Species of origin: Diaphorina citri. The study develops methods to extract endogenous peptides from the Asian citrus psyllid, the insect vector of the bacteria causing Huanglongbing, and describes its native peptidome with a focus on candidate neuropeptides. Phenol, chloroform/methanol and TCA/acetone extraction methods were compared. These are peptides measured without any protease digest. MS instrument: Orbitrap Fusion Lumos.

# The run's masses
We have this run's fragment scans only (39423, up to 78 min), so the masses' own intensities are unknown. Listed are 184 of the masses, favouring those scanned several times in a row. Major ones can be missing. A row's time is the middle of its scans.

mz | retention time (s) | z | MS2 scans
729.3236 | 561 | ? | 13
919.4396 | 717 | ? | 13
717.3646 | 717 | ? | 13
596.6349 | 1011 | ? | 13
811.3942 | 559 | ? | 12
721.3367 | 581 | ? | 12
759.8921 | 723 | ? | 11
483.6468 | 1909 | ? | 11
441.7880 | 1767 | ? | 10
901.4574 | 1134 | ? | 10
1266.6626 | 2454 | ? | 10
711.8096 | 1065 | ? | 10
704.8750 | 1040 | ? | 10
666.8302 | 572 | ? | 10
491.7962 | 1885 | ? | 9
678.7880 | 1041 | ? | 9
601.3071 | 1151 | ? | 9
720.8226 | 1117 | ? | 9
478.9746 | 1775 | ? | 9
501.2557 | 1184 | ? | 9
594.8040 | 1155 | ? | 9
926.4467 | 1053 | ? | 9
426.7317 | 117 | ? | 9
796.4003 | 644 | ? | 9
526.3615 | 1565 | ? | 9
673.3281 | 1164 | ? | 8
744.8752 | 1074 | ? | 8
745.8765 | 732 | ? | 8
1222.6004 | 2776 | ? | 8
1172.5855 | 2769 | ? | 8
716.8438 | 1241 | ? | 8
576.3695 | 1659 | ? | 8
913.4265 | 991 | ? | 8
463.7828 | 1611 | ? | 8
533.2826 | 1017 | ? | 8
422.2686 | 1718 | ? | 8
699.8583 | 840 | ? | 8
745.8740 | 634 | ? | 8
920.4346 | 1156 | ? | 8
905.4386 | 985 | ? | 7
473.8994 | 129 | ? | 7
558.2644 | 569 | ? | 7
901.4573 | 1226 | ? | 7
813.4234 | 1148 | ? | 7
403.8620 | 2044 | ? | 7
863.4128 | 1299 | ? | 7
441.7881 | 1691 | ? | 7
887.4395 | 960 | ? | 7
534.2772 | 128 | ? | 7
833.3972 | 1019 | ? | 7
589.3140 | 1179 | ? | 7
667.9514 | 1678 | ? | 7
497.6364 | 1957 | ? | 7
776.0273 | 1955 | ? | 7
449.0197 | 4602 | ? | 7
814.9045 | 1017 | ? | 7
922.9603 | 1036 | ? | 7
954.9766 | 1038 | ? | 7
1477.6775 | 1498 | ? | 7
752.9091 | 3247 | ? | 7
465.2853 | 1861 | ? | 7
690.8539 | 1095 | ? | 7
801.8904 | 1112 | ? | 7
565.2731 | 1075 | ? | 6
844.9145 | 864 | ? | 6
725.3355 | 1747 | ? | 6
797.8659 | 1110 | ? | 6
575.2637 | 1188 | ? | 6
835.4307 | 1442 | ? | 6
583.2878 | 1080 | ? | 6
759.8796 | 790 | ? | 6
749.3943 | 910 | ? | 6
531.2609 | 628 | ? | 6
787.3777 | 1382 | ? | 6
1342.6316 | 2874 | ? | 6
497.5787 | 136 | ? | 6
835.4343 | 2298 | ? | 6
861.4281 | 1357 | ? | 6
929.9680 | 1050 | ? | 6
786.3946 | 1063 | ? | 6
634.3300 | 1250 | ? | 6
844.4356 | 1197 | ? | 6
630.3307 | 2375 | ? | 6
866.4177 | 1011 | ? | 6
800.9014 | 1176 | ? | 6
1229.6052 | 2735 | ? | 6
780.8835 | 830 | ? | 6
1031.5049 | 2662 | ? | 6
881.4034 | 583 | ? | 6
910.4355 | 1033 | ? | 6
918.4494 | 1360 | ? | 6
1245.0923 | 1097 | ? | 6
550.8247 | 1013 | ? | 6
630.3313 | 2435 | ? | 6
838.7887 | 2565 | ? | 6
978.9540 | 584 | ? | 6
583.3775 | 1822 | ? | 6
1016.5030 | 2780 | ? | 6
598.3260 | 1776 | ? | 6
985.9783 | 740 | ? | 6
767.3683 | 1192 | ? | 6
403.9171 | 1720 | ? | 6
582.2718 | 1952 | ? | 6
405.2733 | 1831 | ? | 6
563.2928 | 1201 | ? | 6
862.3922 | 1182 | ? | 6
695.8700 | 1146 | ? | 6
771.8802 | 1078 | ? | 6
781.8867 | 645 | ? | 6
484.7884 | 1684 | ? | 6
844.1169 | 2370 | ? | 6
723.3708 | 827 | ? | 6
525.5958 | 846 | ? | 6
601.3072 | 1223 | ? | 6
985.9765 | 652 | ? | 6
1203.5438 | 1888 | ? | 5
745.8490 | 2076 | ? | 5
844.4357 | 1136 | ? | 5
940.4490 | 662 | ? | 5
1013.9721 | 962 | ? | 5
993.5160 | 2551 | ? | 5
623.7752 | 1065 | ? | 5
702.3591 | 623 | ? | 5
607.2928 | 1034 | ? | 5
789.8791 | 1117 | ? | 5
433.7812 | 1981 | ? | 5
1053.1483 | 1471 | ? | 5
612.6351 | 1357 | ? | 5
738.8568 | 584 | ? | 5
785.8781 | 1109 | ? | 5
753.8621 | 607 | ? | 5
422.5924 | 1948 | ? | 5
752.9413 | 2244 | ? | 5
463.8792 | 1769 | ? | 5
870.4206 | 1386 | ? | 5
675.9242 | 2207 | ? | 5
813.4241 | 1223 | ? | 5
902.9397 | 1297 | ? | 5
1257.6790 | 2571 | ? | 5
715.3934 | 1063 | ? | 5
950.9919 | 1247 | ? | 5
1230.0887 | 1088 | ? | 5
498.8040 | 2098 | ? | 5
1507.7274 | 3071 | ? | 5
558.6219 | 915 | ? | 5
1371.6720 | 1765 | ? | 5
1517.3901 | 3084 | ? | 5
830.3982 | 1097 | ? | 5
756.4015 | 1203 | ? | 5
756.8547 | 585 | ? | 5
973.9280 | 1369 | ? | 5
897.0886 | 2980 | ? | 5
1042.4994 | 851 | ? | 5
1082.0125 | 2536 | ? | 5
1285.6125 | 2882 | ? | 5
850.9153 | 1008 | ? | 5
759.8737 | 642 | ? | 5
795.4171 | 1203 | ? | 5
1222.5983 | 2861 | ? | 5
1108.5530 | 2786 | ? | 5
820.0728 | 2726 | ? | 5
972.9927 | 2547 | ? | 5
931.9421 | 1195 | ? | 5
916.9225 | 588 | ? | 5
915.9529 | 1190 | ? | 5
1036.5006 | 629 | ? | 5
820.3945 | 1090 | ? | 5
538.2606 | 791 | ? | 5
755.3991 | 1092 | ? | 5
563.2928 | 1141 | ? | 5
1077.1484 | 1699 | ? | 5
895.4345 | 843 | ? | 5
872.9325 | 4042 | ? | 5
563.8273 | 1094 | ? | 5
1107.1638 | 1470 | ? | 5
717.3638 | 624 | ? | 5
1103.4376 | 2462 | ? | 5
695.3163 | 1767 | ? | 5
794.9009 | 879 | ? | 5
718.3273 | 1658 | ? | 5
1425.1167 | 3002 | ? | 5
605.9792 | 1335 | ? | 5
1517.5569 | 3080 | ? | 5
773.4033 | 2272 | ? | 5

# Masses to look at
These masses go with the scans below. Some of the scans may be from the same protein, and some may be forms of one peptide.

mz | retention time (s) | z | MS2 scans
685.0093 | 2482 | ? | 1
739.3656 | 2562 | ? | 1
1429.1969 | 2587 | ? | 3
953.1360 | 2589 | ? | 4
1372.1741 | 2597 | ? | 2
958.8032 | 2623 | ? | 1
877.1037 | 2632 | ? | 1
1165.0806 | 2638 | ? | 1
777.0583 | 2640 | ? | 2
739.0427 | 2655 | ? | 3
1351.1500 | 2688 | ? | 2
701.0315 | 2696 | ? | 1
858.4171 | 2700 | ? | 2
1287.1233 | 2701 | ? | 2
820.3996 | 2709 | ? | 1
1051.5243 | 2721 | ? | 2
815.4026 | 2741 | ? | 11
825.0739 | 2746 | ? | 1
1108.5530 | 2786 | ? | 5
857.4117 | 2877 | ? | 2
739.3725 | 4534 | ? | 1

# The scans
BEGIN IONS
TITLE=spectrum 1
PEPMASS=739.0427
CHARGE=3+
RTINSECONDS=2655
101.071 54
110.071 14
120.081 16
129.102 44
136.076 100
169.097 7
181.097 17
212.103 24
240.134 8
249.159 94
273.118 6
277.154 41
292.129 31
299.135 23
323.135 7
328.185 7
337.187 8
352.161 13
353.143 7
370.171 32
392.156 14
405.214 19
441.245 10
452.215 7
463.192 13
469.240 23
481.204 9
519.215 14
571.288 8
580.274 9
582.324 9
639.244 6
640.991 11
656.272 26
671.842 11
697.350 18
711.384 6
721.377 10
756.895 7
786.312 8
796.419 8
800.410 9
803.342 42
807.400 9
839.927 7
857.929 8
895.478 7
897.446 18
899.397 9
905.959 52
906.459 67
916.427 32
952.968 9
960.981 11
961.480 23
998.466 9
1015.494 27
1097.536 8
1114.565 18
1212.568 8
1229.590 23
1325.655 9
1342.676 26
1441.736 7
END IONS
Putative peptide: IYQPNSAVLDVVIFHRDDN
How sure: very strong
Also possible: none
Interpreted peaks: imm. Y 136.08, a2 249.16, y16++ isotope 906.46, imm. Q 101.07, y16++ 905.96, y6 803.34, b2 277.15, y7 916.43, PNSA internal 370.17, YQ internal 292.13, y8 1015.49, y11 1342.68, y5 656.27, PN internal 212.10, y10 1229.59, y17-NH3++ 961.48, PNS internal 299.14, PNSAV internal 469.24, b3 405.21, y16-NH3++ 897.45, y9 1114.57, imm. F 120.08, imm. H 110.07, y4 519.22, y17-H2O++ 960.98, y11++ 671.84, y12++ 721.38, y7-NH3 899.40, y8-NH3 998.47, PNSAVL internal 582.32, y11-NH3 1325.66, y14++ 800.41, y9-NH3 1097.54, y10-NH3 1212.57, y6-NH3 786.31, y13++ 756.90, y12 1441.74, VLD internal 328.19, NSA internal 273.12, y5-NH3 639.24

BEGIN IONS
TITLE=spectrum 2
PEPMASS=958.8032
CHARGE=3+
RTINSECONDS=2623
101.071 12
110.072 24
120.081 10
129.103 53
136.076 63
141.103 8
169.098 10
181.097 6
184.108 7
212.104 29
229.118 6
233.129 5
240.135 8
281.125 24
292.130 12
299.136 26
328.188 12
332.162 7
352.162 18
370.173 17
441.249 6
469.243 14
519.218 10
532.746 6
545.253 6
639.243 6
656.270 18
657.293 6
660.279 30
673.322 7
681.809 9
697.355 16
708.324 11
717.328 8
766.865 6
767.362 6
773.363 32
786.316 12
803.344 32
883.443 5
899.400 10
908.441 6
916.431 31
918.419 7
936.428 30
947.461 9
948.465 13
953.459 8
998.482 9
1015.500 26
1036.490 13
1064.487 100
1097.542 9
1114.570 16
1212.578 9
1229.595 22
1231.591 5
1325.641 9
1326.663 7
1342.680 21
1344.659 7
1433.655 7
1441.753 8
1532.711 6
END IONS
Against scan 1, this peptide measures about 659.28 Da heavier. The peaks in common include that scan's y5, y6, y7, y8, y9, y10, y11 and y12. Moved by the same mass: scan 1's b2 to 936.43 (b7 here), b3 to 1064.49 (b8 here).
Putative peptide: MRQEDIYQPNSAVLDVVIFHRDDN
How sure: very strong
Also possible: none
Interpreted peaks: b8 1064.49, imm. Y 136.08, y6 803.34, b6 773.36, y7 916.43, b7 936.43, b5 660.28, PN internal 212.10, y8 1015.50, PNS internal 299.14, imm. H 110.07, PNS-H2O internal 281.13, y10 1229.60, y11 1342.68, y5 656.27, PNSA internal 370.17, y9 1114.57, PNSAV internal 469.24, a8 1036.49, y6-NH3 786.32, VLD internal 328.19, imm. Q 101.07, YQ internal 292.13, b12-H2O++ 708.32, y7-NH3 899.40, imm. F 120.08, y4 519.22, y10-NH3 1212.58, b11++ 681.81, y9-NH3 1097.54, y8-NH3 998.48, y11-NH3 1325.64, y12 1441.75, b12++ 717.33, b12 1433.66, PN-CO internal 184.11, b7-H2O 918.42, b8++ 532.75, b13++ isotope 767.36, DI internal 229.12, y5-NH3 639.24, b13++ 766.87, b4 545.25, b13 1532.71

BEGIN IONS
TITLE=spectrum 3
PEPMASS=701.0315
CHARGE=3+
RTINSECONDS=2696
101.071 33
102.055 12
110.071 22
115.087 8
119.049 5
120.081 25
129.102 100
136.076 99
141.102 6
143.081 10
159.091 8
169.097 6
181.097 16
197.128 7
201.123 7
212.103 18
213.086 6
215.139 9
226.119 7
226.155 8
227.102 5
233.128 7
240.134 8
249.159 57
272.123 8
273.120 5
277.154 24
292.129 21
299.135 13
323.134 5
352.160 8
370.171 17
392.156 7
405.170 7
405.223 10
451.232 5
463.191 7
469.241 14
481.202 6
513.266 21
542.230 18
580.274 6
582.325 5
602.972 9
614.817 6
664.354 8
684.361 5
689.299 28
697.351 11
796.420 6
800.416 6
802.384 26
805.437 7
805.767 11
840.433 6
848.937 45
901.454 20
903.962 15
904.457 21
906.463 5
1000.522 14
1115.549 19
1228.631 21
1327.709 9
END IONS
Relative to scan 1, this peptide measures about 114.03 Da lighter. Recurring here: scan 1's b2. Shifted by that mass: that scan's y5 to 542.23 (y4 here), y6 to 689.30 (y5 here), y7 to 802.38 (y6 here), y8 to 901.45 (y7 here), y9 to 1000.52 (y8 here).
Putative peptide: IYQPNSAVLDVVIFHRDD
How sure: very strong
Also possible: none
Interpreted peaks: imm. Y 136.08, a2 249.16, y15++ 848.94, imm. Q 101.07, y5 689.30, y6 802.38, imm. F 120.08, b2 277.15, imm. H 110.07, YQ internal 292.13, y10 1228.63, y16-NH3++ 904.46, y7 901.45, y9 1115.55, PN internal 212.10, y4 542.23, PNSA internal 370.17, y16-H2O++ 903.96, PNSAV internal 469.24, y8 1000.52, PNS internal 299.14, y11 1327.71, y11++ 664.35, QP internal 226.12, y3 405.17, y14++ 800.42, y10++ 614.82, b15-NH3++ 840.43, y7++ 451.23, PNSAVL internal 582.33, NSA internal 273.12

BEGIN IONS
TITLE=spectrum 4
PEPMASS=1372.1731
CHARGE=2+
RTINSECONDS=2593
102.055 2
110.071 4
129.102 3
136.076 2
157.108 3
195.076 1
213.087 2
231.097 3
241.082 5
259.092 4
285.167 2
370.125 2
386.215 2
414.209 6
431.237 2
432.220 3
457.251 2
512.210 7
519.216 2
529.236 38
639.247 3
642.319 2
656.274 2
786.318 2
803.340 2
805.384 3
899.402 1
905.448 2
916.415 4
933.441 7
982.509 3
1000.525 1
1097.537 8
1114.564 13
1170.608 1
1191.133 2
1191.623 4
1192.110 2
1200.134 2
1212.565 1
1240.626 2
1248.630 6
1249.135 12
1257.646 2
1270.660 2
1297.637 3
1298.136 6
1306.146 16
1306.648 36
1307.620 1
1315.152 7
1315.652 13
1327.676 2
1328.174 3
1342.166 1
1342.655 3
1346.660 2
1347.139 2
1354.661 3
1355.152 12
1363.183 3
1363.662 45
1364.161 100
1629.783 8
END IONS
Compared with scan 2, this peptide measures about 131.06 Da lighter. Recurring here: that scan's y4, y5, y6 and y9. Moved by the same mass: scan 2's b5 to 529.24 (b4 here), b6 to 642.32 (b5 here), b7 to 805.38 (b6 here), b8 to 933.44 (b7 here).
Putative peptide: RQEDIYQPNSAVLDVVIFHRDDN
How sure: very strong
Also possible: none
Interpreted peaks: precursor-NH3++ isotope 1364.16, precursor-NH3++ 1363.66, b4 529.24, b22++ isotope 1306.65, b22++ 1306.15, y9 1114.56, b21++ isotope 1249.14, b14 1629.78, y9-NH3 1097.54, b4-NH3 512.21, b7 933.44, b3 414.21, b21++ 1248.63, b22-NH3++ isotope 1298.14, imm. H 110.07, b22-NH3++ 1297.64, b6 805.38, y5-NH3 639.25, imm. E 102.06, b5 642.32, y5 656.27, y6 803.34, b2 285.17, y6-NH3 786.32, imm. Y 136.08, y4 519.22, a7 905.45, a3 386.22, y10-NH3 1212.57, y7-NH3 899.40

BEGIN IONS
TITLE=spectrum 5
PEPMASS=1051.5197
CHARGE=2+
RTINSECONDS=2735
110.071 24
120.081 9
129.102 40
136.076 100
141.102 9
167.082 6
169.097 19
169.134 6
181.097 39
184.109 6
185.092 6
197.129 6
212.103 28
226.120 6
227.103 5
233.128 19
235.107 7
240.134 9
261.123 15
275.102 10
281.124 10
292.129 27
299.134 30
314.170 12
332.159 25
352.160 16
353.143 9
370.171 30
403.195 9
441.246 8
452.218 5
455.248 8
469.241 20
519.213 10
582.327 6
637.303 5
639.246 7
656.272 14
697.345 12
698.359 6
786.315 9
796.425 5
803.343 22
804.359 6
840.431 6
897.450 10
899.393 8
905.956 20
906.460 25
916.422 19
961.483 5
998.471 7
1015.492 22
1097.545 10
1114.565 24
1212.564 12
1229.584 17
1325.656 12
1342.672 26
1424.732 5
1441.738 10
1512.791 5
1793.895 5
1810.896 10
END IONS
Relative to scan 1, the neutral mass is about 113.08 Da lighter. Recurring here: scan 1's y6, y7, y8, y9, y10, y11, y12 and y16++. Shifted by that mass: scan 1's b3 to 292.13 (b2 here).
Putative peptide: YQPNSAVLDVVIFHRDDN
How sure: very strong
Also possible: none
Interpreted peaks: imm. Y 136.08, PNSA internal 370.17, PNS internal 299.13, PN internal 212.10, b2 292.13, y11 1342.67, y16++ isotope 906.46, imm. H 110.07, y9 1114.57, y6 803.34, y8 1015.49, PNSAV internal 469.24, y16++ 905.96, y7 916.42, y10 1229.58, y5 656.27, y10-NH3 1212.56, DVV internal 314.17, y11-NH3 1325.66, y9-NH3 1097.55, y12 1441.74, b2-NH3 275.10, y4 519.21, y16 1810.90, y16-NH3++ 897.45, PNS-H2O internal 281.12, y6-NH3 786.32, imm. F 120.08, y7-NH3 899.39, y8-NH3 998.47, y5-NH3 639.25, PN-CO internal 184.11, QP internal 226.12, PNSAVL internal 582.33, y17-NH3++ 961.48, y13 1512.79, y16-NH3 1793.90, y12-NH3 1424.73

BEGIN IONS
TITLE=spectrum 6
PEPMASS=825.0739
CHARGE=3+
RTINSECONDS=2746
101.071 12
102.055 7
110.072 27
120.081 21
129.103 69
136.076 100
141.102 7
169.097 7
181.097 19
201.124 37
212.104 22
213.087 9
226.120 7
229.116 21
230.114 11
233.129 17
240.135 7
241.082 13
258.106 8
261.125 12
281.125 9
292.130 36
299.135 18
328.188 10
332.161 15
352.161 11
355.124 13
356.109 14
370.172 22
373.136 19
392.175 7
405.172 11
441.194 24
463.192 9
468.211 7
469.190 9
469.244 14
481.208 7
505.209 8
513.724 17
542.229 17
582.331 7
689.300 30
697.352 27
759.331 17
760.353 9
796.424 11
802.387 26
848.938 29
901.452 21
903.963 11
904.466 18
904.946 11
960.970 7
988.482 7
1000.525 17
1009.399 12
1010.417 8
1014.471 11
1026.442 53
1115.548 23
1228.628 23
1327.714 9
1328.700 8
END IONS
Compared with scan 3, this peptide measures about 372.13 Da heavier. The peaks in common include scan 3's y5, y6, y7, y8, y9, y10, y11 and y15++.
Putative peptide: QEDIYQPNSAVLDVVIFHRDD
How sure: very strong
Also possible: none
Interpreted peaks: imm. Y 136.08, DI-CO internal 201.12, YQ internal 292.13, y5 689.30, y15++ 848.94, imm. H 110.07, y6 802.39, y9 1115.55, y10 1228.63, PN internal 212.10, PNSA internal 370.17, DI internal 229.12, imm. F 120.08, y7 901.45, b3 373.14, y16-NH3++ 904.47, PNS internal 299.14, y8 1000.53, y4 542.23, b6-H2O 759.33, b3-NH3 356.11, PNSAV internal 469.24, b2-NH3 241.08, b3-H2O 355.12, a1 101.07, y16-H2O++ 903.96, a2 230.11, y3 405.17, VLD internal 328.19, b4-NH3 469.19, y11 1327.71, PNS-H2O internal 281.13, b2 258.11, imm. E 102.06, QP internal 226.12, b4-H2O 468.21

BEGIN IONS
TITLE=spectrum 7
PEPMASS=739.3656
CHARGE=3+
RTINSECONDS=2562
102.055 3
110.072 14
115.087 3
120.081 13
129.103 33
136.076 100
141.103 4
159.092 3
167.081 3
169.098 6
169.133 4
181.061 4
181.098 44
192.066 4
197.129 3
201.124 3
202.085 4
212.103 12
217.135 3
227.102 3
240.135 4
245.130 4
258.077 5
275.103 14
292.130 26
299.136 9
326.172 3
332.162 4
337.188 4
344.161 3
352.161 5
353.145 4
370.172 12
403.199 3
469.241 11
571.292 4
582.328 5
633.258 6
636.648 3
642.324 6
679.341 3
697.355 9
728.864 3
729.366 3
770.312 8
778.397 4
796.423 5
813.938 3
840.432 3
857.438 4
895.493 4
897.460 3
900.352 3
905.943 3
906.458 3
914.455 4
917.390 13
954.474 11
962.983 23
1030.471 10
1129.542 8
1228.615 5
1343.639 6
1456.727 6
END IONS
Relative to scan 5, this peptide measures about 114.05 Da heavier. Recurring here: that scan's b2. Shifted by that mass: scan 5's y4 to 633.26 (y5 here), y5 to 770.31 (y6 here), y6 to 917.39 (y7 here), y7 to 1030.47 (y8 here), y8 to 1129.54 (y9 here).
Putative peptide: YQPNSAVLDVVIFHRDDNN
How sure: very strong
Also possible: none
Interpreted peaks: imm. Y 136.08, b2 292.13, y17++ 962.98, b2-NH3 275.10, imm. H 110.07, imm. F 120.08, y7 917.39, PNSA internal 370.17, PN internal 212.10, PNSAV internal 469.24, y17-NH3++ 954.47, y8 1030.47, PNS internal 299.14, y9 1129.54, y6 770.31, y11 1343.64, y17+++ 642.32, y12 1456.73, y5 633.26, y10 1228.62, PNSAVL internal 582.33, y16++ 914.46, y15++ 857.44, NS internal 202.09, y13++ 778.40, y12++ isotope 729.37, y12++ 728.86, y16-NH3++ 905.94, y7-NH3 900.35

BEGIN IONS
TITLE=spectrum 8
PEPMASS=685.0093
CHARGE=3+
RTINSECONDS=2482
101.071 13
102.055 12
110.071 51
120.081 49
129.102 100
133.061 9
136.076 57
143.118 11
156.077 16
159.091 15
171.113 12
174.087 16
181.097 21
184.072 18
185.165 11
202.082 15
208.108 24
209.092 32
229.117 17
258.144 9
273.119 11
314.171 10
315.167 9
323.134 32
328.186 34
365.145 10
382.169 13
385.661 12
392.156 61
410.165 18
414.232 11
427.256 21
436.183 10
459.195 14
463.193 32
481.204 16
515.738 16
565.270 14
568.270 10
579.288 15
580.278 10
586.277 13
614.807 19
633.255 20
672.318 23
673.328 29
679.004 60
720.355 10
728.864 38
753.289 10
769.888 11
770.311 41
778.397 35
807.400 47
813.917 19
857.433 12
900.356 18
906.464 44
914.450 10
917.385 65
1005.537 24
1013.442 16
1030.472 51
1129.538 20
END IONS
Against scan 7, the neutral mass is about 163.07 Da lighter. Shared peaks include that scan's y6, y7, y8, y9, y12++, y13++, y15++ and y16++.
Putative peptide: QPNSAVLDVVIFHRDDNN
How sure: very strong
Also possible: none
Interpreted peaks: y7 917.39, precursor-H2O+++ 679.00, imm. H 110.07, y8 1030.47, imm. F 120.08, b8-H2O 807.40, b9-H2O 906.46, y6 770.31, y12++ 728.86, y13++ 778.40, VLD internal 328.19, b2-NH3 209.09, b3-NH3 323.13, b2-H2O 208.11, b10-H2O 1005.54, y11++ 672.32, VLDV internal 427.26, y9 1129.54, y5 633.26, y14++ 813.92, y10++ 614.81, y7-NH3 900.36, b4-NH3 410.17, NS-H2O internal 184.07, LD internal 229.12, y8-NH3 1013.44, NS-CO internal 174.09, b5-NH3 481.20, y8++ 515.74, b6-H2O 579.29, NS internal 202.08, y7++ 459.20, y9++ 565.27, a1 101.07, y15++ 857.43, AV internal 171.11, y6++ 385.66, y13-NH3++ 769.89, AV-CO internal 143.12, NSA internal 273.12, y6-NH3 753.29, DVV internal 314.17, y16++ 914.45, b6-NH3 580.28, y12-NH3++ 720.36, SAV internal 258.14, y1 133.06

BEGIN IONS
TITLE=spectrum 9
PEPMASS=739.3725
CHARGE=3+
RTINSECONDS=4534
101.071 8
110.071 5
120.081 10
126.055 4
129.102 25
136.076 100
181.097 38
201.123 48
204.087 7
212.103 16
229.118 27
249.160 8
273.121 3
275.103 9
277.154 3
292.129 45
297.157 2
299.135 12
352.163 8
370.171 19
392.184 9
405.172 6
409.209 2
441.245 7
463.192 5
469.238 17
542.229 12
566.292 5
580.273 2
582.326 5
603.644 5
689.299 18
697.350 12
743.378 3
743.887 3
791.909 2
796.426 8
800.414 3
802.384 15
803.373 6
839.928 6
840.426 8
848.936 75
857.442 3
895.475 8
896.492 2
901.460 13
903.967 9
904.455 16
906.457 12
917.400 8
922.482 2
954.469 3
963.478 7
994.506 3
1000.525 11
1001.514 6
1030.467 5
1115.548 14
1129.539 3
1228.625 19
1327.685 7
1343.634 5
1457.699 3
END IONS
Against scan 3, this peptide measures about 115.02 Da heavier. The peaks in common include scan 3's y6, y7, y8, y9, y10, y11, y14++ and y15++. Shifted by that mass: scan 3's b2 to 392.18 (b3 here).
Putative peptide: DIYQPNSAVLDVVIFHRDD
How sure: very strong
Also possible: none
Interpreted peaks: imm. Y 136.08, y15++ 848.94, a2 201.12, YQ internal 292.13, b2 229.12, y10 1228.63, PNSA internal 370.17, y5 689.30, PNSAV internal 469.24, y16-NH3++ 904.46, PN internal 212.10, y6 802.38, y9 1115.55, y7 901.46, PNS internal 299.14, y4 542.23, b16++ 906.46, y8 1000.53, imm. F 120.08, b3 392.18, y16-H2O++ 903.97, y15-NH3++ 840.43, imm. Q 101.07, IY-CO internal 249.16, y11 1327.69, y3 405.17, y15-H2O++ 839.93, imm. H 110.07, PNSAVL internal 582.33, IY internal 277.15, y17++ 994.51, y13++ 743.38, NSA internal 273.12, y14++ 800.41, y14-NH3++ 791.91

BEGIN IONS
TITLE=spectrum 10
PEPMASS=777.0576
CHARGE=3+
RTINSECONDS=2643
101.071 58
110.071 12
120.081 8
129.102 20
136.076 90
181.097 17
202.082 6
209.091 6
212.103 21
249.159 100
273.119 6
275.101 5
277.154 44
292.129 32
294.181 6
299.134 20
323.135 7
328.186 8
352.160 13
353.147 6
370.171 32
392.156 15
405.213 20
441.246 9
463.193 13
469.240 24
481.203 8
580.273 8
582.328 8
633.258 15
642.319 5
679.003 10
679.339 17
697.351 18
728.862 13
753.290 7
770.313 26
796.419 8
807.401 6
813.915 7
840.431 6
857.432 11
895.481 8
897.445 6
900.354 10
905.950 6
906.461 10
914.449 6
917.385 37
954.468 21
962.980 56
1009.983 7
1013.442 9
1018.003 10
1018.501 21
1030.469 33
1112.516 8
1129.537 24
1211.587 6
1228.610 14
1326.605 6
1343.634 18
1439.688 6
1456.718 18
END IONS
Against scan 7, the neutral mass is about 113.08 Da heavier. The peaks in common include scan 7's y10, y11, y12, y12++, y15++, y16++, y17++ and y17+++. Moved by the same mass: that scan's b2 to 405.21 (b3 here).
Putative peptide: IYQPNSAVLDVVIFHRDDNN
How sure: very strong
Also possible: none
Interpreted peaks: a2 249.16, imm. Y 136.08, imm. Q 101.07, y17++ 962.98, b2 277.15, y7 917.39, y8 1030.47, PNSA internal 370.17, YQ internal 292.13, y6 770.31, PNSAV internal 469.24, y9 1129.54, y17-NH3++ 954.47, PN internal 212.10, y18-NH3++ 1018.50, PNS internal 299.13, b3 405.21, y12 1456.72, y11 1343.63, y5 633.26, y10 1228.61, y12++ 728.86, imm. H 110.07, y15++ 857.43, y18-H2O++ 1018.00, y7-NH3 900.35, y8-NH3 1013.44, imm. F 120.08, PNSAVL internal 582.33, y9-NH3 1112.52, VLD internal 328.19, y14++ 813.92, y6-NH3 753.29, y16++ 914.45, y11-NH3 1326.61, NSA internal 273.12, y10-NH3 1211.59, y12-NH3 1439.69, NS internal 202.08, y17+++ 642.32

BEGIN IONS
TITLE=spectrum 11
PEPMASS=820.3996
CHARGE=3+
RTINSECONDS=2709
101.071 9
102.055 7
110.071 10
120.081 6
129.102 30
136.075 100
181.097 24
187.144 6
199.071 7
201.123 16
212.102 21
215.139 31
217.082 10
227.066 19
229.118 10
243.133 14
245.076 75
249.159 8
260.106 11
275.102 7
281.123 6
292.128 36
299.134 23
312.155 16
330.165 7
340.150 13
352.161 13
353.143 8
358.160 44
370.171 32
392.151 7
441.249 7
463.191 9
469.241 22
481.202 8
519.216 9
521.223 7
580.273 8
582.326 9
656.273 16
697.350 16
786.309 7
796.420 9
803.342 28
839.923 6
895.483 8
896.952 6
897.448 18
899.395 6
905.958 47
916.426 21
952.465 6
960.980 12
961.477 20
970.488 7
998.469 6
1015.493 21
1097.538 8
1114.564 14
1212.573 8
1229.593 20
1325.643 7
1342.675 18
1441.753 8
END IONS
Against scan 1, this peptide measures about 244.07 Da heavier. Shared peaks include that scan's y6, y7, y8, y9, y10, y11, y12 and y16++. Moved by the same mass: scan 1's b2 to 521.22 (b4 here).
Putative peptide: EDIYQPNSAVLDVVIFHRDDN
How sure: very strong
Also possible: none
Interpreted peaks: imm. Y 136.08, b2 245.08, y16++ 905.96, b3 358.16, YQ internal 292.13, PNSA internal 370.17, y6 803.34, PNS internal 299.13, PNSAV internal 469.24, PN internal 212.10, y7 916.43, y8 1015.49, y17-NH3++ 961.48, y10 1229.59, b2-H2O 227.07, y11 1342.68, y16-NH3++ 897.45, y5 656.27, DI-CO internal 201.12, y9 1114.56, b3-H2O 340.15, y17-H2O++ 960.98, a2 217.08, imm. H 110.07, DI internal 229.12, PNSAVL internal 582.33, y4 519.22, imm. Q 101.07, y12 1441.75, y9-NH3 1097.54, a3 330.17, b4 521.22, a1 102.06, y11-NH3 1325.64, y6-NH3 786.31, y8-NH3 998.47, imm. F 120.08, y7-NH3 899.40, PNS-H2O internal 281.12, y16-H2O++ 896.95

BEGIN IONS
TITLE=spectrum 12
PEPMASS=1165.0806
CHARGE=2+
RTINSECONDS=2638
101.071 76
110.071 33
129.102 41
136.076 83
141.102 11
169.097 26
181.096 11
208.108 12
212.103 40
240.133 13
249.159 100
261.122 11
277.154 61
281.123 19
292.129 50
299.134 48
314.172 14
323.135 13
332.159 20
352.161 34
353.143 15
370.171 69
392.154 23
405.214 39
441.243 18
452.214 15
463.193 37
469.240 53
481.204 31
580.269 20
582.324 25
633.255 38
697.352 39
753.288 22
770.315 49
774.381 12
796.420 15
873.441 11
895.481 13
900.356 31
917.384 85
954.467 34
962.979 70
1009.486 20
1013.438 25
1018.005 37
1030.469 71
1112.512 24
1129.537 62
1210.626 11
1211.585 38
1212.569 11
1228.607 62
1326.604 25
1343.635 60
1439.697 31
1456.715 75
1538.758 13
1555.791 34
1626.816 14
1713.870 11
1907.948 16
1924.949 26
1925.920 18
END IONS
Same neutral mass as scan 10, at another charge and at about the same time. Recurring here: that scan's y6, y7, y8, y9, y10, y11, y12 and y17++.
Putative peptide: IYQPNSAVLDVVIFHRDDNN
How sure: very strong
Also possible: none
Interpreted peaks: a2 249.16, y7 917.38, imm. Y 136.08, imm. Q 101.07, y12 1456.72, y8 1030.47, y17++ 962.98, PNSA internal 370.17, y9 1129.54, y10 1228.61, b2 277.15, y11 1343.64, PNSAV internal 469.24, YQ internal 292.13, y6 770.32, PNS internal 299.13, PN internal 212.10, b3 405.21, y5 633.26, y10-NH3 1211.59, y18-H2O++ 1018.01, y13 1555.79, y17-NH3++ 954.47, imm. H 110.07, y12-NH3 1439.70, y7-NH3 900.36, y17 1924.95, y8-NH3 1013.44, y11-NH3 1326.60, PNSAVL internal 582.32, y9-NH3 1112.51, y6-NH3 753.29, PNS-H2O internal 281.12, y14 1626.82, DVV internal 314.17, y13-NH3 1538.76, b7 774.38, b8 873.44, y15 1713.87

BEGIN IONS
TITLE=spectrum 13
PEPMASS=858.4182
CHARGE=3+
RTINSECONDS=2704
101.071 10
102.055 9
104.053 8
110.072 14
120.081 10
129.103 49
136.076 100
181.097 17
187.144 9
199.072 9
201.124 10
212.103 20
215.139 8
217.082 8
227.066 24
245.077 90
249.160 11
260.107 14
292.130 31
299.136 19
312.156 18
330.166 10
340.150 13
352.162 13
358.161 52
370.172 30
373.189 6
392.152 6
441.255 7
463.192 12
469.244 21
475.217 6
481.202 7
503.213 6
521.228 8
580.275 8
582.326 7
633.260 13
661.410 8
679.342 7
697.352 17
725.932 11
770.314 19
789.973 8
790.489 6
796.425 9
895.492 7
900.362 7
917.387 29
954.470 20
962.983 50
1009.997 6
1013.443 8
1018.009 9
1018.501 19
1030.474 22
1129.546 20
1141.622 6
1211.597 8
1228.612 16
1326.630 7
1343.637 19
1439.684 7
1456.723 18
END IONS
Against scan 11, the neutral mass is about 114.06 Da heavier. Shared peaks include scan 11's b2, b3 and b4. Moved by the same mass: that scan's y4 to 633.26 (y5 here), y5 to 770.31 (y6 here), y6 to 917.39 (y7 here), y7 to 1030.47 (y8 here), y8 to 1129.55 (y9 here).
Putative peptide: EDIYQPNSAVLDVVIFHRDDNN
How sure: very strong
Also possible: none
Interpreted peaks: imm. Y 136.08, b2 245.08, b3 358.16, y17++ 962.98, YQ internal 292.13, PNSA internal 370.17, y7 917.39, b2-H2O 227.07, y8 1030.47, PNSAV internal 469.24, y9 1129.55, PN internal 212.10, y17-NH3++ 954.47, y11 1343.64, PNS internal 299.14, y18-NH3++ 1018.50, y6 770.31, y12 1456.72, y10 1228.61, imm. H 110.07, b3-H2O 340.15, y5 633.26, imm. F 120.08, a3 330.17, imm. Q 101.07, y18-H2O++ 1018.01, a1 102.06, b4 521.23, a2 217.08, y8-NH3 1013.44, PNSAVL internal 582.33, y12-NH3 1439.68, y7-NH3 900.36, b4-H2O 503.21

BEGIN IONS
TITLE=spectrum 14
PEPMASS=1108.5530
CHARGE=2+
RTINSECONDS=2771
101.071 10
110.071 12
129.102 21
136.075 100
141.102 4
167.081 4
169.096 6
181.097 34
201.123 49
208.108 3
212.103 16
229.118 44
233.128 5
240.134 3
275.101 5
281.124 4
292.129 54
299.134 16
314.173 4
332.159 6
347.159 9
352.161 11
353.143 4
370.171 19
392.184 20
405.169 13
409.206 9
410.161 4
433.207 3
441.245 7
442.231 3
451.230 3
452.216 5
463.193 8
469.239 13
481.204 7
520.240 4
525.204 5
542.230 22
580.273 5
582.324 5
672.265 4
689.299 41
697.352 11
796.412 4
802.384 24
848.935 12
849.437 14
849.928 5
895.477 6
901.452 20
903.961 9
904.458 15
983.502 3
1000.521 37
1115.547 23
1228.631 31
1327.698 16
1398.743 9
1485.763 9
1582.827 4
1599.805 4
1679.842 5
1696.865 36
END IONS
The same neutral mass as scan 9, at another charge, but 29 min earlier. Recurring here: that scan's y5, y6, y7, y8, y9, y10, y11 and y15++.
Putative peptide: DIYQPNSAVLDVVIFHRDD
How sure: very strong
Also possible: none
Interpreted peaks: imm. Y 136.08, YQ internal 292.13, a2 201.12, b2 229.12, y5 689.30, y8 1000.52, y15 1696.87, y10 1228.63, y6 802.38, y9 1115.55, y4 542.23, y7 901.45, b3 392.18, PNSA internal 370.17, y11 1327.70, PNS internal 299.13, PN internal 212.10, y16-NH3++ 904.46, y15++ isotope 849.44, PNSAV internal 469.24, y3 405.17, y15++ 848.94, imm. H 110.07, imm. Q 101.07, y12 1398.74, y13 1485.76, y16-H2O++ 903.96, y15-NH3 1679.84, PNSAVL internal 582.32, y4-NH3 525.20, y14 1599.81, PNS-H2O internal 281.12, b4 520.24, DVV internal 314.17, y8-NH3 983.50

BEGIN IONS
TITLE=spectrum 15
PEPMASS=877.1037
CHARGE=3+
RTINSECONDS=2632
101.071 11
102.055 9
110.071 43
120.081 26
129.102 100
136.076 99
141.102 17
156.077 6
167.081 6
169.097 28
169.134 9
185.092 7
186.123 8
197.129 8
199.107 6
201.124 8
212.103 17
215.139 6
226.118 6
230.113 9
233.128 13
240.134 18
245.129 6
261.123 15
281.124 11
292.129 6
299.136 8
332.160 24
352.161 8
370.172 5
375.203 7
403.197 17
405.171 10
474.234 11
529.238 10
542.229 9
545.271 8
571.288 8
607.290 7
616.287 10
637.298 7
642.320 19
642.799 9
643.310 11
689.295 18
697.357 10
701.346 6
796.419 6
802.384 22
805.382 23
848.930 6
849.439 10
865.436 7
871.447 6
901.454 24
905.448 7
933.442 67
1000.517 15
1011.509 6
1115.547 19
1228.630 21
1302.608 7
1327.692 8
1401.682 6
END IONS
Against scan 4, this peptide measures about 114.04 Da lighter. Recurring here: that scan's b4, b5, b6 and b7. Shifted by that mass: scan 4's y4 to 405.17 (y3 here), y5 to 542.23 (y4 here), y6 to 689.30 (y5 here), y9 to 1000.52 (y8 here).
Putative peptide: RQEDIYQPNSAVLDVVIFHRDD
How sure: very strong
Also possible: none
Interpreted peaks: imm. Y 136.08, b7 933.44, imm. H 110.07, imm. F 120.08, y7 901.45, b6 805.38, y6 802.38, y10 1228.63, y9 1115.55, b5 642.32, y5 689.30, PN internal 212.10, b6++ 403.20, y8 1000.52, PNS-H2O internal 281.12, imm. Q 101.07, b4 529.24, y3 405.17, y15++ isotope 849.44, b10++ 616.29, y4 542.23, b11-H2O++ 642.80, imm. E 102.06, y11 1327.69, PNS internal 299.14, b16-H2O++ 905.45, b11 1302.61, b10-H2O++ 607.29, YQ internal 292.13, QP internal 226.12, b12 1401.68, b12++ 701.35, y15++ 848.93, PNSA internal 370.17

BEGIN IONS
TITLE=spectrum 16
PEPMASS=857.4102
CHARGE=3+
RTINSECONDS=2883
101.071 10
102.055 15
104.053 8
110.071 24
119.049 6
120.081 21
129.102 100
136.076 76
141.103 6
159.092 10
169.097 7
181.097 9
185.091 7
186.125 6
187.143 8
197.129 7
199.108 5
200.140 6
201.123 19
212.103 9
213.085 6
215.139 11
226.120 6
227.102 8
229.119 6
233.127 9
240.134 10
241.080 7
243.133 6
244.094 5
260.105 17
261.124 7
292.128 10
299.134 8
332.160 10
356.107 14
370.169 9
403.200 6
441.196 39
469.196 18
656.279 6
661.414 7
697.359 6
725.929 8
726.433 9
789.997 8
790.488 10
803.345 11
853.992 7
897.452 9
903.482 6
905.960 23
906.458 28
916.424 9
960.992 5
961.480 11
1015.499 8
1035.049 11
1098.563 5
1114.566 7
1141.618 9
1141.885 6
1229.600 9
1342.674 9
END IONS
Against scan 11, the neutral mass is about 111.03 Da heavier. Shared peaks include scan 11's y5, y6, y7, y8, y9, y10, y11 and y16++. Shifted by that mass: scan 11's b2 to 356.11 (b3 here), b3 to 469.20 (b4 here).
Putative peptide: (pyro)-QEDIYQPNSAVLDVVIFHRDDN
How sure: very strong
Also possible: none
Interpreted peaks: imm. Y 136.08, a4 441.20, y16++ isotope 906.46, imm. H 110.07, y16++ 905.96, imm. F 120.08, b4 469.20, imm. E 102.06, b3 356.11, y17-NH3++ 961.48, y6 803.35, imm. Q 101.07, y11 1342.67, y16-NH3++ 897.45, y10 1229.60, y7 916.42, y8 1015.50, PNS internal 299.13, b2 241.08, y9 1114.57, a2 213.09, y5 656.28, y17-H2O++ 960.99

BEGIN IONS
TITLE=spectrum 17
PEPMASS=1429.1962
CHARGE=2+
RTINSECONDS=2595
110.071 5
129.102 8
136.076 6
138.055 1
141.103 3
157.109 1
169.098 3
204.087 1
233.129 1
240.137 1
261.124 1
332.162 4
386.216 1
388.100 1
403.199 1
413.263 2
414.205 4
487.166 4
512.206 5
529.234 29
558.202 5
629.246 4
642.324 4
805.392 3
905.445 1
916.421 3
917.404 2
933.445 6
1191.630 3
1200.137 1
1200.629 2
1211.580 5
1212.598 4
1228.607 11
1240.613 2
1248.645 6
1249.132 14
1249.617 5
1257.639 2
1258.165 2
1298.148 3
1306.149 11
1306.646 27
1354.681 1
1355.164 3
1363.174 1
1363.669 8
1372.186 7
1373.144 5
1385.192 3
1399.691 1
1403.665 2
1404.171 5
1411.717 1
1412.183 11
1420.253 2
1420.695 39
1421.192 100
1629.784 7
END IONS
Against scan 4, the neutral mass is about 114.05 Da heavier. The peaks in common include scan 4's b3, b4, b5, b6, b7, b14, b21++ and b22++. Shifted by that mass: that scan's y6 to 917.40 (y7 here), y9 to 1228.61 (y10 here).
Putative peptide: RQEDIYQPNSAVLDVVIFHRDDNN
How sure: strong
Also possible: none
Interpreted peaks: precursor-NH3++ isotope 1421.19, precursor-NH3++ 1420.70, b4 529.23, b22++ isotope 1306.65, y10 1228.61, b22++ 1306.15, b14 1629.78, imm. Y 136.08, b21++ 1248.65, b7 933.45, b4-NH3 512.21, y10-NH3 1211.58, imm. H 110.07, b3 414.21, b5 642.32, b6 805.39, b7-NH3 916.42, y7 917.40, b16-H2O++ 905.45, b23++ 1363.17, a3 386.22, b23-NH3++ 1354.68

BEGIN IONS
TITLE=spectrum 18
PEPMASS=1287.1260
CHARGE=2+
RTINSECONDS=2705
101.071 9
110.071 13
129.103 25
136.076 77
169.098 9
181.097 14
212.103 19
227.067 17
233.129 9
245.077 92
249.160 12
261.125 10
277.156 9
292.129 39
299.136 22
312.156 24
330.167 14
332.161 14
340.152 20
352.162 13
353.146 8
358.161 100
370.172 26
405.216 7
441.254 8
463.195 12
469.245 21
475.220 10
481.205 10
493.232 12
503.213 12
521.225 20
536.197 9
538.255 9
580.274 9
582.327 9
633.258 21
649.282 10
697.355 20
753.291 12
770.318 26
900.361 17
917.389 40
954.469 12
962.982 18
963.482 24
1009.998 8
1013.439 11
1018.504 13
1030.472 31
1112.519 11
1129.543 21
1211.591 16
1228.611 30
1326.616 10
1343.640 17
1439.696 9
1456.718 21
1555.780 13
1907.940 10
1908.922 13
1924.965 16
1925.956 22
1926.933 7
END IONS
The same neutral mass as scan 13, in a different charge state and at about the same time. The peaks in common include that scan's y6, y7, y8, y9, y10, y11, y12 and y17++.
Putative peptide: EDIYQPNSAVLDVVIFHRDDNN
How sure: strong
Also possible: none
Interpreted peaks: b3 358.16, b2 245.08, imm. Y 136.08, y7 917.39, YQ internal 292.13, y8 1030.47, y10 1228.61, y6 770.32, PNSA internal 370.17, y17++ isotope 963.48, y17 isotope 1925.96, PNS internal 299.14, y9 1129.54, y12 1456.72, y5 633.26, b3-H2O 340.15, b4 521.23, PN internal 212.10, y17++ 962.98, b2-H2O 227.07, y11 1343.64, y7-NH3 900.36, y10-NH3 1211.59, y17 1924.97, a3 330.17, y18-NH3++ 1018.50, y13 1555.78, imm. H 110.07, y17-NH3++ 954.47, a4 493.23, IY-CO internal 249.16, b4-H2O 503.21, y6-NH3 753.29, y9-NH3 1112.52, y8-NH3 1013.44, y17-NH3 1907.94, y11-NH3 1326.62, b5 649.28, y12-NH3 1439.70, PNSAVL internal 582.33, imm. Q 101.07, IY internal 277.16, IYQ internal 405.22

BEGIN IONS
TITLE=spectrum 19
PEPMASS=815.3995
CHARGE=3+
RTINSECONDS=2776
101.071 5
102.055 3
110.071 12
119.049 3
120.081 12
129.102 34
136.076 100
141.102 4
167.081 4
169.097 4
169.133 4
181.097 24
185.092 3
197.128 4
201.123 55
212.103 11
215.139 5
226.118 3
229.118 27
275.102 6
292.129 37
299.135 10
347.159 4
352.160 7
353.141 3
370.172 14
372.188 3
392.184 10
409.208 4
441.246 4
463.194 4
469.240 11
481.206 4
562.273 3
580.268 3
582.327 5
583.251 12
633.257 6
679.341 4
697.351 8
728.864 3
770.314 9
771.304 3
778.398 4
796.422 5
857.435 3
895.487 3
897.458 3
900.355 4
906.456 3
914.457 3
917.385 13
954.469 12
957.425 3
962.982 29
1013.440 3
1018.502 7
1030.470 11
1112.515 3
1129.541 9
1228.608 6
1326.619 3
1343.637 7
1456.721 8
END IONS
Against scan 10, the neutral mass is about 115.03 Da heavier. The peaks in common include that scan's y9, y10, y11, y12, y12++, y15++, y16++ and y17++. Moved by the same mass: that scan's b2 to 392.18 (b3 here).
Putative peptide: DIYQPNSAVLDVVIFHRDDNN
How sure: very strong
Also possible: none
Interpreted peaks: imm. Y 136.08, a2 201.12, YQ internal 292.13, y17++ 962.98, b2 229.12, PNSA internal 370.17, y7 917.39, y17-NH3++ 954.47, imm. F 120.08, imm. H 110.07, y8 1030.47, PNSAV internal 469.24, PN internal 212.10, PNS internal 299.14, b3 392.18, y6 770.31, y9 1129.54, y12 1456.72, y11 1343.64, y18-NH3++ 1018.50, y5 633.26, y10 1228.61, imm. Q 101.07, PNSAVL internal 582.33, y13++ 778.40, y7-NH3 900.36, b16-H2O++ 897.46, y15++ 857.44, y12++ 728.86, y8-NH3 1013.44, y11-NH3 1326.62, NSAV internal 372.19, y16++ 914.46, y9-NH3 1112.52, QP internal 226.12

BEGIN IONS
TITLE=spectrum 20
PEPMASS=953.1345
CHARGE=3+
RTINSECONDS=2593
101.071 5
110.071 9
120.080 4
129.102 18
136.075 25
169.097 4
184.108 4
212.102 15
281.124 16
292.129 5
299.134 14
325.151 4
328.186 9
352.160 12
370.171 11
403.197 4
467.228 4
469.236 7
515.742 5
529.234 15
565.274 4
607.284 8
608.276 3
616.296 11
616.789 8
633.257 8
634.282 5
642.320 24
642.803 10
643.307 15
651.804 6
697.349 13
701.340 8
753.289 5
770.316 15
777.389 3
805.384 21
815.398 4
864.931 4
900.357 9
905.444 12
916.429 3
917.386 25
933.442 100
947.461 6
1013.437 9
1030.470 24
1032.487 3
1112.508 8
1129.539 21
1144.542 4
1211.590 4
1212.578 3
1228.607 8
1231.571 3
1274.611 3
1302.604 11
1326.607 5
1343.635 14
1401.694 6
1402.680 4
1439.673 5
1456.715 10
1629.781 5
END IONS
Same neutral mass as scan 17, at another charge and at about the same time. The peaks in common include that scan's b4, b5, b6, b7, b14, y7 and y10.
Putative peptide: RQEDIYQPNSAVLDVVIFHRDDNN
How sure: very strong
Also possible: none
Interpreted peaks: b7 933.44, imm. Y 136.08, y7 917.39, y8 1030.47, b5 642.32, b6 805.38, y9 1129.54, PNS-H2O internal 281.12, b11-H2O++ isotope 643.31, PN internal 212.10, y6 770.32, b4 529.23, PNS internal 299.13, y11 1343.64, a7 905.44, b11 1302.60, b10++ 616.30, PNSA internal 370.17, b11-H2O++ 642.80, y12 1456.72, y8-NH3 1013.44, VLD internal 328.19, imm. H 110.07, y7-NH3 900.36, b12++ 701.34, y10 1228.61, b10-H2O++ 607.28, y9-NH3 1112.51, y5 633.26, precursor-NH3+++ 947.46, b11++ 651.80, y11-NH3 1326.61, y6-NH3 753.29, imm. Q 101.07, y12-NH3 1439.67, YQ internal 292.13, b14 1629.78, y10-NH3 1211.59, b14++ 815.40, b9 1144.54, imm. F 120.08, b7++ 467.23, PN-CO internal 184.11, y9++ 565.27, b15++ 864.93, b6++ 403.20, a6 777.39, a11 1274.61, b10 1231.57

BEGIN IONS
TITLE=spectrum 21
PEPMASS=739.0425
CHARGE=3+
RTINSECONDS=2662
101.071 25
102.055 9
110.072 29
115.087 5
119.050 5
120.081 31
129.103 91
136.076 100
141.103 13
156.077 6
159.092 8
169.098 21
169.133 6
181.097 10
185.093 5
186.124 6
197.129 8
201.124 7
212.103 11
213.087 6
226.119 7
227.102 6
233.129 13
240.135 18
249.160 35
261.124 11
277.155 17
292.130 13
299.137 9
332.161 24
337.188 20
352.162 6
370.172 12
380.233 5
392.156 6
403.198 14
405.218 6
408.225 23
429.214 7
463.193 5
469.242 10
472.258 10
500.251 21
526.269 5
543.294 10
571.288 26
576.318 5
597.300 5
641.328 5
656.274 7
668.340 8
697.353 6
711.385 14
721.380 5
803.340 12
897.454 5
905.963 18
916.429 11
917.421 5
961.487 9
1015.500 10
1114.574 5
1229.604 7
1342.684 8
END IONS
The same precursor as scan 1 and at about the same time. The peaks in common include scan 1's y6, y7, y8, y9, y10, y11, y12++ and y16++.
Putative peptide: IYQPNSAVLDVVIFHRDDN
How sure: very strong
Also possible: none
Interpreted peaks: imm. Y 136.08, a2 249.16, imm. F 120.08, imm. H 110.07, imm. Q 101.07, y16++ 905.96, b2 277.16, PNSA internal 370.17, y6 803.34, y7 916.43, y8 1015.50, PNSAV internal 469.24, y17-NH3++ 961.49, PNS internal 299.14, y11 1342.68, y5 656.27, y10 1229.60, b3 405.22, y9 1114.57, y16-NH3++ 897.45, y12++ 721.38

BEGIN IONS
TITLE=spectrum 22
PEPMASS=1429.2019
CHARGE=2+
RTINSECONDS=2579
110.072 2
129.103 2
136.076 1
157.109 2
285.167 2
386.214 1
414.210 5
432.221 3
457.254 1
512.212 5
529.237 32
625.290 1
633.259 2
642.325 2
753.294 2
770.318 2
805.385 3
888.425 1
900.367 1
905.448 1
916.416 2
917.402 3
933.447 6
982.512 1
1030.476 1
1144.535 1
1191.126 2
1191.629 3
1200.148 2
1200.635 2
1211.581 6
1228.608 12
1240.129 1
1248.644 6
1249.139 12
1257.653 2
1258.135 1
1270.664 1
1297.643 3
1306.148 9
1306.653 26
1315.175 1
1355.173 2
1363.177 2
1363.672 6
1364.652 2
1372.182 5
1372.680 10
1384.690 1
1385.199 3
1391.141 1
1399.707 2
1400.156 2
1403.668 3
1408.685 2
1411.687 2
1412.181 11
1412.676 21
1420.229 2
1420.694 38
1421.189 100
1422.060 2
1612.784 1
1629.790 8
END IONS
The same neutral mass as scan 20, at another charge and at about the same time. The peaks in common include scan 20's b5, b6, b7, b9, b14, y5, y6 and y10.
Putative peptide: RQEDIYQPNSAVLDVVIFHRDDNN
How sure: very strong
Also possible: none
Interpreted peaks: precursor-NH3++ isotope 1421.19, precursor-NH3++ 1420.69, b4 529.24, b22++ isotope 1306.65, y10 1228.61, b21++ isotope 1249.14, b22++ 1306.15, b14 1629.79, b21++ 1248.64, b23++ isotope 1363.67, b7 933.45, y10-NH3 1211.58, b3 414.21, b4-NH3 512.21, b20++ isotope 1191.63, b6 805.39, b22-NH3++ 1297.64, b5 642.33, b23++ 1363.18, y6 770.32, b2 285.17, y6-NH3 753.29, imm. H 110.07, b7-NH3 916.42, b20++ 1191.13, y5 633.26, y7-NH3 900.37, imm. Y 136.08, a7 905.45, b21-NH3++ 1240.13, b9 1144.54, a3 386.21, b5-NH3 625.29, b14-NH3 1612.78

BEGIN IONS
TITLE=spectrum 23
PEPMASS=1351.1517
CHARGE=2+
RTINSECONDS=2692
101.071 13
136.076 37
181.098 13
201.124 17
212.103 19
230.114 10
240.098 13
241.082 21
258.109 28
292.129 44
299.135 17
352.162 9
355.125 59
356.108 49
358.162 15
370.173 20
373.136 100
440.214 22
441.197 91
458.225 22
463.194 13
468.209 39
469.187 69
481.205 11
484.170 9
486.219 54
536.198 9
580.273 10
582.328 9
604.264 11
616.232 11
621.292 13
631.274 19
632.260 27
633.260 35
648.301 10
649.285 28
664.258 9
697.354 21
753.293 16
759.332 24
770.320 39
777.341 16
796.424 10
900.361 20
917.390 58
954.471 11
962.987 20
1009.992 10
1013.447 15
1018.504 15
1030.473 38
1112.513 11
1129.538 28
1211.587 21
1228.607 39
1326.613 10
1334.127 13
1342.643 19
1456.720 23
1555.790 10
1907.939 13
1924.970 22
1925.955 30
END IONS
Compared with scan 18, the neutral mass is about 128.05 Da heavier. The peaks in common include that scan's y7, y8, y9, y10, y12, y13, y17 and y17++. Moved by the same mass: scan 18's b2 to 373.14 (b3 here), b3 to 486.22 (b4 here), b4 to 649.29 (b5 here), b5 to 777.34 (b6 here).
Putative peptide: QEDIYQPNSAVLDVVIFHRDDNN
How sure: very strong
Also possible: none
Interpreted peaks: b3 373.14, b3-H2O 355.13, y7 917.39, b4 486.22, b3-NH3 356.11, YQ internal 292.13, y6 770.32, b4-H2O 468.21, y10 1228.61, y8 1030.47, imm. Y 136.08, y5 633.26, b5 649.29, y9 1129.54, b2 258.11, b5-NH3 632.26, b6-H2O 759.33, y12 1456.72, a4 458.23, y17 1924.97, b2-NH3 241.08, y10-NH3 1211.59, y7-NH3 900.36, PNSA internal 370.17, y17++ 962.99, precursor-NH3++ 1342.64, b5-H2O 631.27, PN internal 212.10, PNS internal 299.14, y6-NH3 753.29, b6 777.34, y8-NH3 1013.45, EDI internal 358.16, y18-NH3++ 1018.50, a1 101.07, y17-NH3 1907.94, a5 621.29, b2-H2O 240.10, y9-NH3 1112.51, y17-NH3++ 954.47, y5-NH3 616.23, y11-NH3 1326.61, y13 1555.79, a2 230.11, PNSAVL internal 582.33

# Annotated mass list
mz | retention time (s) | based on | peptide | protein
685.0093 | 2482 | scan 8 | QPNSAVLDVVIFHRDDNN | Allergen Cr-PI (A0A1S4EI64)
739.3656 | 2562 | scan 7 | YQPNSAVLDVVIFHRDDNN | Allergen Cr-PI (A0A1S4EI64)
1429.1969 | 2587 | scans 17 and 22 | RQEDIYQPNSAVLDVVIFHRDDNN | Allergen Cr-PI (A0A1S4EI64)
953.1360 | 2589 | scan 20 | RQEDIYQPNSAVLDVVIFHRDDNN | Allergen Cr-PI (A0A1S4EI64)
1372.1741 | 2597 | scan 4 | RQEDIYQPNSAVLDVVIFHRDDN | Allergen Cr-PI (A0A1S4EI64)
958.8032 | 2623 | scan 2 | MRQEDIYQPNSAVLDVVIFHRDDN | Allergen Cr-PI (A0A1S4EI64)
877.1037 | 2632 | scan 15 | RQEDIYQPNSAVLDVVIFHRDD | Allergen Cr-PI (A0A1S4EI64)
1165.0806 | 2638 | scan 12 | IYQPNSAVLDVVIFHRDDNN | Allergen Cr-PI (A0A1S4EI64)
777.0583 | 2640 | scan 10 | IYQPNSAVLDVVIFHRDDNN | Allergen Cr-PI (A0A1S4EI64)
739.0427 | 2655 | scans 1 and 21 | IYQPNSAVLDVVIFHRDDN | Allergen Cr-PI (A0A1S4EI64)
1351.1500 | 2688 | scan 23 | QEDIYQPNSAVLDVVIFHRDDNN | Allergen Cr-PI (A0A1S4EI64)
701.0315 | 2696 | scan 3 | IYQPNSAVLDVVIFHRDD | Allergen Cr-PI (A0A1S4EI64)
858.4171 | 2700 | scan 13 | EDIYQPNSAVLDVVIFHRDDNN | Allergen Cr-PI (A0A1S4EI64)
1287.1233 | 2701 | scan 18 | EDIYQPNSAVLDVVIFHRDDNN | Allergen Cr-PI (A0A1S4EI64)
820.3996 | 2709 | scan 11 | EDIYQPNSAVLDVVIFHRDDN | Allergen Cr-PI (A0A1S4EI64)
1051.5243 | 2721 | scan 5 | YQPNSAVLDVVIFHRDDN | Allergen Cr-PI (A0A1S4EI64)
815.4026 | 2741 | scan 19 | DIYQPNSAVLDVVIFHRDDNN | Allergen Cr-PI (A0A1S4EI64)
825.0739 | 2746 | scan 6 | QEDIYQPNSAVLDVVIFHRDD | Allergen Cr-PI (A0A1S4EI64)
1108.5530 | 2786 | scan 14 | DIYQPNSAVLDVVIFHRDD | Allergen Cr-PI (A0A1S4EI64)
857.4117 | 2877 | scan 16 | (pyro)-QEDIYQPNSAVLDVVIFHRDDN | Allergen Cr-PI (A0A1S4EI64)
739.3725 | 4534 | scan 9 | DIYQPNSAVLDVVIFHRDD | Allergen Cr-PI (A0A1S4EI64)

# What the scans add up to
- Scans 1, 2, 3, 4, 5, 6, 7, 8, 9, 10, 11, 12, 13, 14, 15, 16, 17, 18, 19, 20, 21, 22 and 23: 17 peptides of Allergen Cr-PI (LOC103514781, A0A1S4EI64). These scans cover residues 990-1014 of its 1078 residues.